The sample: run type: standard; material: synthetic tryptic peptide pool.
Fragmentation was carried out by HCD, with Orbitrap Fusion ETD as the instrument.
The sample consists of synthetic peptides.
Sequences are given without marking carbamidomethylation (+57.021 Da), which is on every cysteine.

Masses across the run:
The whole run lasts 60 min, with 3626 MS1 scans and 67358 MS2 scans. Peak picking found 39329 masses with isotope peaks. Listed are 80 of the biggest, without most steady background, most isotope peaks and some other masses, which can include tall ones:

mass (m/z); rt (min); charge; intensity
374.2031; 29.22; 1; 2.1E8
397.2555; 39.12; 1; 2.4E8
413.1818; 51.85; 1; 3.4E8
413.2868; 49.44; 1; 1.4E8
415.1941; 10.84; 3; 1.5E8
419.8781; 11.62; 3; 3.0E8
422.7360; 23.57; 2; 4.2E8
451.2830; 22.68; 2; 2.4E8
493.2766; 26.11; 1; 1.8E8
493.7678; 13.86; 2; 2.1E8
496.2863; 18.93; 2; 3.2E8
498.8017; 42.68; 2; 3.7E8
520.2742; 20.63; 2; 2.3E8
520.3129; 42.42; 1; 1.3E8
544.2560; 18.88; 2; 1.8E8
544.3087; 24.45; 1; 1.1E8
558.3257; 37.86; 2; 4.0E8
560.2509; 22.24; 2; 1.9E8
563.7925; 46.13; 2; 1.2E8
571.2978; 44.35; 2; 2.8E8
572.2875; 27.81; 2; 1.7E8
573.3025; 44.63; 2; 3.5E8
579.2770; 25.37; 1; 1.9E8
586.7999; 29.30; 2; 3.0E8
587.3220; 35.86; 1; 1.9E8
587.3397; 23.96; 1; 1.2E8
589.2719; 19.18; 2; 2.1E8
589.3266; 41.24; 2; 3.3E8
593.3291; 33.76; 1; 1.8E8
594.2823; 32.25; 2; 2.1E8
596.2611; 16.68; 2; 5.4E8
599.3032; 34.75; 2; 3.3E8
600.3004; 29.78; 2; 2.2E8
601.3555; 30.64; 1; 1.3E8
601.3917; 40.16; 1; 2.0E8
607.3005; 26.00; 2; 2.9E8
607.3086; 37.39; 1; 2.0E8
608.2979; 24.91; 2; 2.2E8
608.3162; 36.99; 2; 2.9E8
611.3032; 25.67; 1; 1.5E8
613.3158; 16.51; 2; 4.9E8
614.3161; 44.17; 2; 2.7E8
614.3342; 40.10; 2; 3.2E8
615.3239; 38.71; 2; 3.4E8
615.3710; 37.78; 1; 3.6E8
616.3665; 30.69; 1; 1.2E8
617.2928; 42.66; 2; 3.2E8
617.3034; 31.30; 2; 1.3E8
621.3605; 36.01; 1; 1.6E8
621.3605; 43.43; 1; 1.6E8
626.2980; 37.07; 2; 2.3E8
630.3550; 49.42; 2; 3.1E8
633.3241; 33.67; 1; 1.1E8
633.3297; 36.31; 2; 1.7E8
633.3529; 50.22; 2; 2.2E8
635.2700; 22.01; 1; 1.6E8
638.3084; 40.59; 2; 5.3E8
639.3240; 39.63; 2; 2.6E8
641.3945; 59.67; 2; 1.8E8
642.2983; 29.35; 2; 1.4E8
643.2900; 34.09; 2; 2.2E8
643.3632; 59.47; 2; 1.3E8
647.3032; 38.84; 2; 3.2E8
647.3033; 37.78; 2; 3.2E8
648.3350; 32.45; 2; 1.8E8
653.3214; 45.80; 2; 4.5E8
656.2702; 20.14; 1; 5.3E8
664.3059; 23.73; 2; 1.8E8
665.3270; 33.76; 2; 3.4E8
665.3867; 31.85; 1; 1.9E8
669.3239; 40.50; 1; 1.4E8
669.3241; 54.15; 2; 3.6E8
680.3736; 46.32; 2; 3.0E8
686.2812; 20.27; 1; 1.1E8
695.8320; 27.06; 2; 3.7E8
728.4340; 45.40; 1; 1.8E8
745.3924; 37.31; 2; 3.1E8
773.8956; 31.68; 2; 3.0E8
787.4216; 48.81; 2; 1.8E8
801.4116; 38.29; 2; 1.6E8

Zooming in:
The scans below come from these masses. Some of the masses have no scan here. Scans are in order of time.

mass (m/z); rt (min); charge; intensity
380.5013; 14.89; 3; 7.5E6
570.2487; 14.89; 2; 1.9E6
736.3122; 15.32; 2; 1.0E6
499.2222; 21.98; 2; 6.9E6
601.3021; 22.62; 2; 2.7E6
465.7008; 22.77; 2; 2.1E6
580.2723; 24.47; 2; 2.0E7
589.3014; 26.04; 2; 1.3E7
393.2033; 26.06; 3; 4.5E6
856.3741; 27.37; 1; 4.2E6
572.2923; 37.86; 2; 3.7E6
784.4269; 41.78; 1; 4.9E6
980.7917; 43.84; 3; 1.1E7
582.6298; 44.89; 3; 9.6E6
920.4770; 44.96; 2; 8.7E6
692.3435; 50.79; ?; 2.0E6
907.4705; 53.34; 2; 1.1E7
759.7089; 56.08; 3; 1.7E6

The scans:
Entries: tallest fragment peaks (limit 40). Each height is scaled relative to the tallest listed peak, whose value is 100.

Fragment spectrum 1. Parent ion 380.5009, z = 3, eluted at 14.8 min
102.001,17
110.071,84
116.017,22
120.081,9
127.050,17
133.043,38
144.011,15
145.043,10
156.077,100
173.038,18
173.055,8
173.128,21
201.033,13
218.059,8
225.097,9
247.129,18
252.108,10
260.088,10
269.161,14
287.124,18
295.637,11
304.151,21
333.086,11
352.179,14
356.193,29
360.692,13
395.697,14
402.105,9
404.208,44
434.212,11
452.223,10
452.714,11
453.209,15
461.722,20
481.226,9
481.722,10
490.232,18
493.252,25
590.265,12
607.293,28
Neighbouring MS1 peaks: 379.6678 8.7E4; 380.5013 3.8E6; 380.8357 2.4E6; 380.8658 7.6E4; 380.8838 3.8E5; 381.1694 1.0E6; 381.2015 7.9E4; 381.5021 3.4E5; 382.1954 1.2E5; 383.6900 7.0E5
Best candidate: CGDSLNHSLH
Certainty: very strong
Fragment ions:
156.077,y1
269.161,y2
356.193,y3
493.252,y4
247.129,y4²⁺
607.293,y5
304.151,y5²⁺
360.692,y6²⁺
404.208,y7²⁺
461.722,y8²⁺
490.232,y9²⁺
218.059,b2
333.086,b3
590.265,y5-NH3
295.637,y5-NH3²⁺
352.179,y6-NH3²⁺
395.697,y7-NH3²⁺
452.714,y8-H2O²⁺
453.209,y8-NH3²⁺
481.226,y9-H2O²⁺
481.722,y9-NH3²⁺
402.105,b4-H2O
133.043,a1
173.055,GD internal
225.097,HS internal
252.108,NH internal
260.088,GDS internal
452.223,SLNH internal
110.071,Imm-H

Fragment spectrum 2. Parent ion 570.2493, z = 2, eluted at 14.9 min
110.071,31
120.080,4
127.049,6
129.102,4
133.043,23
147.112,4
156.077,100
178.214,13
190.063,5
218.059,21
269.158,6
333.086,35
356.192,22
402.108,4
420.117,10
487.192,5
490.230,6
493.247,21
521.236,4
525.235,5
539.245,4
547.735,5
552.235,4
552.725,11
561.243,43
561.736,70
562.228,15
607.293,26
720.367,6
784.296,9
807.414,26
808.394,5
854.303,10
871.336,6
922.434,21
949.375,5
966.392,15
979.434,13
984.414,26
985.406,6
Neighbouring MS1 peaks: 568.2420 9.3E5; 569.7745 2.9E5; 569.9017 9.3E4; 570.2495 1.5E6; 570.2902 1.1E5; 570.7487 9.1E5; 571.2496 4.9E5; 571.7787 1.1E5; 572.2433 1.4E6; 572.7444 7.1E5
The same neutral mass as scan 1, in a different charge state and at about the same time. The peaks in common include scan 1's b2, b3, y1, y2, y3, y4, y5 and y9²⁺.
Best candidate: CGDSLNHSLH
Certainty: very strong
Fragment ions:
156.077,y1
269.158,y2
356.192,y3
493.247,y4
607.293,y5
720.367,y6
807.414,y7
922.434,y8
490.230,y9²⁺
218.059,b2
333.086,b3
420.117,b4
784.296,b7
871.336,b8
984.414,b9
402.108,b4-H2O
854.303,b8-NH3
966.392,b9-H2O
133.043,a1
190.063,a2
561.243,precursor-H2O²⁺
561.736,precursor-NH3²⁺
110.071,Imm-H
562.228,precursor-NH3²⁺ 13C
985.406,b9 13C

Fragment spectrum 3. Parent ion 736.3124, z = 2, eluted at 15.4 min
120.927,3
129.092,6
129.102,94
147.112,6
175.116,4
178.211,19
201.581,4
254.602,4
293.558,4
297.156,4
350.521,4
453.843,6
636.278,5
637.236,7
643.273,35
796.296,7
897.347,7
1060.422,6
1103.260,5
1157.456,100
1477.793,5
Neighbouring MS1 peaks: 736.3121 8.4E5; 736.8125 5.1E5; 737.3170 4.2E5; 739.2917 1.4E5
Best candidate: GEKPYTCDVCDK
Certainty: very strong
Fragment ions:
147.112,y1
636.278,y5
796.296,y6
897.347,y7
1060.422,y8
1157.456,y9
643.273,y10²⁺
129.102,y1-H2O
297.156,b3-H2O
637.236,PYTCD internal

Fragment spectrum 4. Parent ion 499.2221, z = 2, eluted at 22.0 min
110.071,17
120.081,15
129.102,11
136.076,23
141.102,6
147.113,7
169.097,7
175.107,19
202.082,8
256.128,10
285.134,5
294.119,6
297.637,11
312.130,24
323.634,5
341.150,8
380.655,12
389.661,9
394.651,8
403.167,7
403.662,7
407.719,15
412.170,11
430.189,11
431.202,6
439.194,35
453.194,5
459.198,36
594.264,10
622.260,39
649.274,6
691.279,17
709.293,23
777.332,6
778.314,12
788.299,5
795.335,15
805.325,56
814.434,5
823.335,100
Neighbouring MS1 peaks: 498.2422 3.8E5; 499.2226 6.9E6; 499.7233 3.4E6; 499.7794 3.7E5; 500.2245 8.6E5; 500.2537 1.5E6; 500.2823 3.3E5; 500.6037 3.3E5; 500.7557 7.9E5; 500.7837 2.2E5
Best candidate: SSHFYSNVG
Certainty: very strong
Fragment ions:
175.107,y2
312.130,b3
459.198,b4
622.260,b5
709.293,b6
823.335,b7
412.170,b7²⁺
294.119,b3-H2O
691.279,b6-H2O
805.325,b7-H2O
403.167,b7-H2O²⁺
403.662,b7-NH3²⁺
453.194,b8-NH3²⁺
431.202,a4
594.264,a5
795.335,a7
202.082,SN internal
285.134,HF internal
110.071,Imm-H
120.081,Imm-F
136.076,Imm-Y

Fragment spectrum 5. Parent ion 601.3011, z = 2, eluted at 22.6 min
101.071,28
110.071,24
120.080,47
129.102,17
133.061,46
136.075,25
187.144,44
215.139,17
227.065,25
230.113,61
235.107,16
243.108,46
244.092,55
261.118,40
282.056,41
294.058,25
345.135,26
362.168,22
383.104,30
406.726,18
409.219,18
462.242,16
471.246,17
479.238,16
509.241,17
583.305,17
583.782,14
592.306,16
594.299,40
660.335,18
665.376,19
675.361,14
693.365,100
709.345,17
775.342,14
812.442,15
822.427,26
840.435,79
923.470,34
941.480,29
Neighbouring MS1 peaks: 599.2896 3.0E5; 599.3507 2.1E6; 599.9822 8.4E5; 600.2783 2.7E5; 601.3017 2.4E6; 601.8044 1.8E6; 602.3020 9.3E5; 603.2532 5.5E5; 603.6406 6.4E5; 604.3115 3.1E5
Best candidate: TIGHGQVFTQN
Certainty: very strong
Fragment ions:
133.061,y1
261.118,y2
362.168,y3
215.139,b2
409.219,b4
594.299,b6
693.365,b7
840.435,b8
941.480,b9
471.246,b9²⁺
243.108,y2-H2O
244.092,y2-NH3
675.361,b7-H2O
822.427,b8-H2O
923.470,b9-H2O
462.242,b9-H2O²⁺
187.144,a2
665.376,a7
812.442,a8
230.113,TQ internal
101.071,Imm-Q
110.071,Imm-H
120.080,Imm-F

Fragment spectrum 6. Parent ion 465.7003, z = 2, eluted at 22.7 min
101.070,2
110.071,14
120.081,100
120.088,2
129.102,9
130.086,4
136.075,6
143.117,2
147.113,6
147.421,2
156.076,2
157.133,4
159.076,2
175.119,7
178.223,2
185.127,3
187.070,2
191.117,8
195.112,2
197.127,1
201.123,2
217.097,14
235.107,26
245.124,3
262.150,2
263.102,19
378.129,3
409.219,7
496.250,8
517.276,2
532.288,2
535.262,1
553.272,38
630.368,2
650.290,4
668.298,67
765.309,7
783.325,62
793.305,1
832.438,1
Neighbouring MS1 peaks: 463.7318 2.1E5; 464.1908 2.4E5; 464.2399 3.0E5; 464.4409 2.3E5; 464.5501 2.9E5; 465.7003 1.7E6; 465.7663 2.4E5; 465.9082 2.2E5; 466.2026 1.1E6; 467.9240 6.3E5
Best candidate: FDDGSFSR
Certainty: very strong
Fragment ions:
175.119,y1
262.150,y2
409.219,y3
496.250,y4
553.272,y5
668.298,y6
783.325,y7
263.102,b2
378.129,b3
245.124,y2-NH3
535.262,y5-H2O
650.290,y6-H2O
765.309,y7-H2O
235.107,a2
120.081,Imm-F

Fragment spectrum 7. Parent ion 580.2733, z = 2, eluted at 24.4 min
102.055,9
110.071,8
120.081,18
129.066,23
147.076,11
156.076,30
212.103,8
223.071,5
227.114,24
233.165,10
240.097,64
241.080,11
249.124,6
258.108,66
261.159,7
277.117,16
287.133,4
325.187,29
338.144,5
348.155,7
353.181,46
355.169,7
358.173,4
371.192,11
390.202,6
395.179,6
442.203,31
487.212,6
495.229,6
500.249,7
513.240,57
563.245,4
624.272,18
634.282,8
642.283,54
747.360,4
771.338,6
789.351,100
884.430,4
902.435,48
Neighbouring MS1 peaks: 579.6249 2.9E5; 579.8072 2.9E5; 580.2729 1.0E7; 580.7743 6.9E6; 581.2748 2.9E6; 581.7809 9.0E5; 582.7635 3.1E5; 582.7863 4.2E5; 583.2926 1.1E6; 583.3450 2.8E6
Best candidate: EQIFEASQAH
Certainty: very strong
Fragment ions:
156.076,y1
227.114,y2
355.169,y3
442.203,y4
513.240,y5
642.283,y6
789.351,y7
395.179,y7²⁺
902.435,y8
258.108,b2
371.192,b3
338.144,y3-NH3
495.229,y5-H2O
624.272,y6-H2O
771.338,y7-H2O
884.430,y8-H2O
240.097,b2-H2O
241.080,b2-NH3
353.181,b3-H2O
500.249,b4-H2O
102.055,a1
233.165,IF-CO internal
249.124,FE-CO internal
261.159,IF internal
277.117,FE internal
287.133,ASQ internal
348.155,FEA internal
358.173,ASQA internal
390.202,IFE internal
110.071,Imm-H
120.081,Imm-F

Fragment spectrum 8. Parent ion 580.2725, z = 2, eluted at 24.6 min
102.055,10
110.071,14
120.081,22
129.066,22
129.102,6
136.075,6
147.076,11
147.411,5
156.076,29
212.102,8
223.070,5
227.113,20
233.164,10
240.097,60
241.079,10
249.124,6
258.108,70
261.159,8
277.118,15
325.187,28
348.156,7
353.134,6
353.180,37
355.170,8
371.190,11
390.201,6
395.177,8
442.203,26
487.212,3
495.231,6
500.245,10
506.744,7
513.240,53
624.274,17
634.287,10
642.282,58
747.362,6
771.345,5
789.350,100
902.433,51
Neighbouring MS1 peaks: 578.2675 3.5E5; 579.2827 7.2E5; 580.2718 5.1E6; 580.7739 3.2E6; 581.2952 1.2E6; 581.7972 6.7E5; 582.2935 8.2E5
The same precursor as scan 7 and at about the same time. The peaks in common include scan 7's y2, y3, y4, y5, y6, y7, y7²⁺ and y8.
Best candidate: EQIFEASQAH
Certainty: very strong
Fragment ions:
156.076,y1
227.113,y2
355.170,y3
442.203,y4
513.240,y5
642.282,y6
789.350,y7
395.177,y7²⁺
902.433,y8
258.108,b2
371.190,b3
495.231,y5-H2O
624.274,y6-H2O
771.345,y7-H2O
506.744,y9-H2O²⁺
240.097,b2-H2O
241.079,b2-NH3
353.180,b3-H2O
500.245,b4-H2O
102.055,a1
233.164,IF-CO internal
249.124,FE-CO internal
261.159,IF internal
277.118,FE internal
348.156,FEA internal
390.201,IFE internal
110.071,Imm-H
120.081,Imm-F

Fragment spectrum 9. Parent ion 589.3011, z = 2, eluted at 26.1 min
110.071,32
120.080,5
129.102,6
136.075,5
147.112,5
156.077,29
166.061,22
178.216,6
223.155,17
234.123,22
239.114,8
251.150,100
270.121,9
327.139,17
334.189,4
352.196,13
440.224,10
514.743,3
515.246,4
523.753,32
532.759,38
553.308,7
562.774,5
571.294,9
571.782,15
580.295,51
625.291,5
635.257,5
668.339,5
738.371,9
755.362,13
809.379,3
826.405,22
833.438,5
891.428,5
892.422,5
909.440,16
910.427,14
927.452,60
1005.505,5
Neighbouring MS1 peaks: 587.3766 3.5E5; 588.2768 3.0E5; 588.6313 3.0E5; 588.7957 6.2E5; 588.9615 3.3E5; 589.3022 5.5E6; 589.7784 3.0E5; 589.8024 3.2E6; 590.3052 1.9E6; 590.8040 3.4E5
Best candidate: LHTASDLLGNH
Certainty: very strong
Fragment ions:
156.077,y1
270.121,y2
327.139,y3
440.224,y4
553.308,y5
668.339,y6
755.362,y7
826.405,y8
927.452,y9
532.759,y10²⁺
251.150,b2
352.196,b3
625.291,b6
738.371,b7
809.379,y8-NH3
909.440,y9-H2O
910.427,y9-NH3
523.753,y10-H2O²⁺
334.189,b3-H2O
833.438,b8-H2O
1005.505,b10-NH3
223.155,a2
580.295,precursor-H2O²⁺
239.114,HT internal
110.071,Imm-H

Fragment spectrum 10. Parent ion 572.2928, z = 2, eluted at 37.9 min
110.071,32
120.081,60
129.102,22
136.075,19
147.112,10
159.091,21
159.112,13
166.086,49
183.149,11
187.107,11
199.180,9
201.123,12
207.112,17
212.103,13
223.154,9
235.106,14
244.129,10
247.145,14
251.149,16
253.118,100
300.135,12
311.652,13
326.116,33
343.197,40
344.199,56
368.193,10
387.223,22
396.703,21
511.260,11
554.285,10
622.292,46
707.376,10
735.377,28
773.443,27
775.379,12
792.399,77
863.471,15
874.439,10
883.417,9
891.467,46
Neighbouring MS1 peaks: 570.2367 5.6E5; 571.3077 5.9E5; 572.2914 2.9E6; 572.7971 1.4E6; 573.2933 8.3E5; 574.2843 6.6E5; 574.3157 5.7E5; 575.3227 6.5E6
Best candidate: HIENQLGVSF
Certainty: very strong
Fragment ions:
166.086,y1
253.118,y2
251.149,b2
622.292,b5
311.652,b5²⁺
735.377,b6
368.193,b6²⁺
792.399,b7
396.703,b7²⁺
891.467,b8
235.106,y2-H2O
775.379,b7-NH3
874.439,b8-NH3
223.154,a2
707.376,a6
863.471,a8
159.112,VS-CO internal
187.107,VS internal
244.129,GVS internal
110.071,Imm-H
120.081,Imm-F

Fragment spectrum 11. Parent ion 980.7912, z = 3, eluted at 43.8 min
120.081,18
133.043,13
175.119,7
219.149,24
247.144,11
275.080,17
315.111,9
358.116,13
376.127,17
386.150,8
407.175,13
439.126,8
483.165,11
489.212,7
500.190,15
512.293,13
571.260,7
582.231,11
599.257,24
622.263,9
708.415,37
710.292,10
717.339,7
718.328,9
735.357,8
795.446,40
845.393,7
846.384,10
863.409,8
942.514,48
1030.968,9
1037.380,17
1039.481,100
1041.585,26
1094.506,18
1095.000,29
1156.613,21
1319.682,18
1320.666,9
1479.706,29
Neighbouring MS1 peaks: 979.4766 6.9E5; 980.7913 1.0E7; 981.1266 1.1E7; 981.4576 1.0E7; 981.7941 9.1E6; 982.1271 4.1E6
Best candidate: FVCNTLQPGCANVCYDVFSPVSHLR
Certainty: very strong
Fragment ions:
175.119,y1
512.293,y4
708.415,y6
795.446,y7
942.514,y8
1041.585,y9
1156.613,y10
1319.682,y11
1479.706,y12
1039.481,y18²⁺
247.144,b2
407.175,b3
622.263,b5
735.357,b6
863.409,b7
1030.968,y18-NH3²⁺
1094.506,y19-H2O²⁺
1095.000,y19-NH3²⁺
717.339,b6-H2O
718.328,b6-NH3
845.393,b7-H2O
846.384,b7-NH3
219.149,a2
275.080,CN internal
315.111,PGC internal
358.116,CNT-H2O internal
376.127,CNT internal
386.150,PGCA internal
439.126,CYD internal
489.212,CNTL internal
500.190,PGCAN internal
599.257,PGCANV internal
120.081,Imm-F
133.043,Imm-C(cam)
1320.666,y11 13C

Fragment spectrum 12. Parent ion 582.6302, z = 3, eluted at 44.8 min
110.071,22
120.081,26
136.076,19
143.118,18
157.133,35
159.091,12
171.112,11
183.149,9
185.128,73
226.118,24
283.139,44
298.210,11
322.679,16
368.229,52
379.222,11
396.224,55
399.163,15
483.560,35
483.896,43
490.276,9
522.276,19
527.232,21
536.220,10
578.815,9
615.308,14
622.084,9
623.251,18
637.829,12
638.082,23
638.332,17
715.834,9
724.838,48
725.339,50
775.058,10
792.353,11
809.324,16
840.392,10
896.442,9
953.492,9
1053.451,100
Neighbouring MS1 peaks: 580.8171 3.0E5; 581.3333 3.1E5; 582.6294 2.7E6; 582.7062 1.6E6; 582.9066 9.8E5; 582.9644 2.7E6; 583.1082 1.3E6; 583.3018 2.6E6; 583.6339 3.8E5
Best candidate: LALPGAGIPFWSHHGDA
Certainty: strong
Fragment ions:
399.163,y4
536.220,y5
623.251,y6
809.324,y7
1053.451,y9
527.232,y9²⁺
724.838,y14²⁺
483.560,y14³⁺
185.128,b2
298.210,b3
715.834,y14-H2O²⁺
157.133,a2
143.118,GI-CO internal
171.112,GI internal
226.118,PGA internal
283.139,PGAG internal
396.224,PGAGI internal
792.353,PFWSHH internal
110.071,Imm-H
120.081,Imm-F
159.091,Imm-W
483.896,y14³⁺ 13C
725.339,y14²⁺ 13C

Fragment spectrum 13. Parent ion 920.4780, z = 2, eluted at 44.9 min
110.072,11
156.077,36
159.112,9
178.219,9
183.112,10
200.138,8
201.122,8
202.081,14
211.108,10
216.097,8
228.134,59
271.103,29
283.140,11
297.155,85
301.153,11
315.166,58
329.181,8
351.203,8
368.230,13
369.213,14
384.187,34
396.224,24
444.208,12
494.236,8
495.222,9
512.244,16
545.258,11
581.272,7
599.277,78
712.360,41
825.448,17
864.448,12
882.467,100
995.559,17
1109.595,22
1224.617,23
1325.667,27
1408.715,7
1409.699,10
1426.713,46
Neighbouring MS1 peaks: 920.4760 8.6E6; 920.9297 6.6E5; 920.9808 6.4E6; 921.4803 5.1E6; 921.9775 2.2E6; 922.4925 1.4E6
Best candidate: INSVTTDNIGLLSQLDH
Certainty: very strong
Fragment ions:
156.077,y1
271.103,y2
384.187,y3
512.244,y4
599.277,y5
712.360,y6
825.448,y7
882.467,y8
995.559,y9
1109.595,y10
1224.617,y11
1325.667,y12
1426.713,y13
228.134,b2
315.166,b3
494.236,y4-H2O
495.222,y4-NH3
581.272,y5-H2O
864.448,y8-H2O
1408.715,y13-H2O
1409.699,y13-NH3
211.108,b2-NH3
297.155,b3-H2O
396.224,b4-H2O
200.138,a2
183.112,VT-H2O internal
201.122,VT internal
202.081,NS internal
216.097,SQ internal
283.140,NSV-H2O internal
301.153,NSV internal
329.181,LSQ internal
444.208,TDNI internal
110.072,Imm-H

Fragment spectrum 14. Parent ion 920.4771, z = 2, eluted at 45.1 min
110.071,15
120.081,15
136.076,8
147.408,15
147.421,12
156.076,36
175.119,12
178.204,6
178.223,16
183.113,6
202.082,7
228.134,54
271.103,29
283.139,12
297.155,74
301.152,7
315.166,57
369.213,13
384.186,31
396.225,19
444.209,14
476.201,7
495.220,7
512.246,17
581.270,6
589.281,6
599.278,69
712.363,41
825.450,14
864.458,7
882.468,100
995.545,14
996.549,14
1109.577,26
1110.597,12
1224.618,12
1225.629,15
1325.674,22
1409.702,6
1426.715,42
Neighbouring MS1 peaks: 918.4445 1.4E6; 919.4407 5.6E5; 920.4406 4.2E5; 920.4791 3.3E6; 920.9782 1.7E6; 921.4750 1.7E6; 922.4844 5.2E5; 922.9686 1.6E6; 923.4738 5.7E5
Same precursor as scan 13 and at about the same time. The peaks in common include scan 13's y5, y6, y7, y8, y9, y11, y12 and y13.
Best candidate: INSVTTDNIGLLSQLDH
Certainty: very strong
Fragment ions:
156.076,y1
271.103,y2
384.186,y3
512.246,y4
599.278,y5
712.363,y6
825.450,y7
882.468,y8
995.545,y9
1224.618,y11
1325.674,y12
1426.715,y13
228.134,b2
315.166,b3
495.220,y4-NH3
581.270,y5-H2O
864.458,y8-H2O
1409.702,y13-NH3
297.155,b3-H2O
396.225,b4-H2O
202.082,NS internal
283.139,NSV-H2O internal
301.152,NSV internal
444.209,TDNI internal
110.071,Imm-H
996.549,y9 13C
1225.629,y11 13C

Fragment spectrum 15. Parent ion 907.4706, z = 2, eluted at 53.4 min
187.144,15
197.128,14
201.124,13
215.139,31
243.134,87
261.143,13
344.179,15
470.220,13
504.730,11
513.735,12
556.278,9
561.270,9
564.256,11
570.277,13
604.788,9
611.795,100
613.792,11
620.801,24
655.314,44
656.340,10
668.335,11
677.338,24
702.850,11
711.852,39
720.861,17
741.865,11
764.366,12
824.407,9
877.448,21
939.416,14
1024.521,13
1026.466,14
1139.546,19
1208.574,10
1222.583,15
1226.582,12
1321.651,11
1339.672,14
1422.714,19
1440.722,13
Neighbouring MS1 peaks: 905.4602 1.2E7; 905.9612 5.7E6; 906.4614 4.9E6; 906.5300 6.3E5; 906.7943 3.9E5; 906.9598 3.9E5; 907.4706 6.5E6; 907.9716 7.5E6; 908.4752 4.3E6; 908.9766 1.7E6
Best candidate: LSPNQSHLFDSLTLEL
Certainty: very strong
Fragment ions:
261.143,y2
201.124,b2
764.366,b7
877.448,b8
1024.521,b9
1139.546,b10
570.277,b10²⁺
1226.582,b11
613.792,b11²⁺
1339.672,b12
1440.722,b13
720.861,b13²⁺
243.134,y2-H2O
561.270,b10-H2O²⁺
1208.574,b11-H2O
604.788,b11-H2O²⁺
1321.651,b12-H2O
1422.714,b13-H2O
711.852,b13-H2O²⁺
187.144,LT-CO internal
197.128,LT-H2O internal
215.139,LT internal
344.179,TLE internal
564.256,PNQSH internal
677.338,PNQSHL internal

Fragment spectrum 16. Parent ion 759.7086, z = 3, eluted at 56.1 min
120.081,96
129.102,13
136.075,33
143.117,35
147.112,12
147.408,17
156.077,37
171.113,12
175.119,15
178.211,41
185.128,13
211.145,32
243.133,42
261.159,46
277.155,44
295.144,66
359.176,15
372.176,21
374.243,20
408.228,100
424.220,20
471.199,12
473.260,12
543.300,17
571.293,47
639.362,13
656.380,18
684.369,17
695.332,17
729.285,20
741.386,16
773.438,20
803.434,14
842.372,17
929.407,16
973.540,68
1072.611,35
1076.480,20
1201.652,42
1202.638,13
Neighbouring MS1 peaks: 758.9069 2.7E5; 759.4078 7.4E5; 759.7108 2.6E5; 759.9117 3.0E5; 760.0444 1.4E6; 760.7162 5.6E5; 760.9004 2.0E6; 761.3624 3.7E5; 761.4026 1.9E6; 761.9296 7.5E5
Best candidate: GLLTFRDVAVEFSLEEWEH
Certainty: very strong
Fragment ions:
156.077,y1
471.199,y3
729.285,y5
842.372,y6
929.407,y7
1076.480,y8
171.113,b2
803.434,b7
973.540,b9
1072.611,b10
1201.652,b11
143.117,a2
372.176,LEE internal
120.081,Imm-F
1202.638,b11 13C

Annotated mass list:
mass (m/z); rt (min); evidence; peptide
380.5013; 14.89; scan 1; CGDSLNHSLH
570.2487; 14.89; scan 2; CGDSLNHSLH
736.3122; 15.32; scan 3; GEKPYTCDVCDK
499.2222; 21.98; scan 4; SSHFYSNVG
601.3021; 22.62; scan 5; TIGHGQVFTQN
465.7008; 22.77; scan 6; FDDGSFSR
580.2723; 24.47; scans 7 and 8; EQIFEASQAH
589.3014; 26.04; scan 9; LHTASDLLGNH
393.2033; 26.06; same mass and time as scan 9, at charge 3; LHTASDLLGNH
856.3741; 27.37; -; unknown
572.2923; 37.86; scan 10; HIENQLGVSF
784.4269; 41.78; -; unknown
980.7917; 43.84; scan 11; FVCNTLQPGCANVCYDVFSPVSHLR
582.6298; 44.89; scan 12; LALPGAGIPFWSHHGDA
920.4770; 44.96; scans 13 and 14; INSVTTDNIGLLSQLDH
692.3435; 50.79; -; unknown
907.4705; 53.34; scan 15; LSPNQSHLFDSLTLEL
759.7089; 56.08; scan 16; GLLTFRDVAVEFSLEEWEH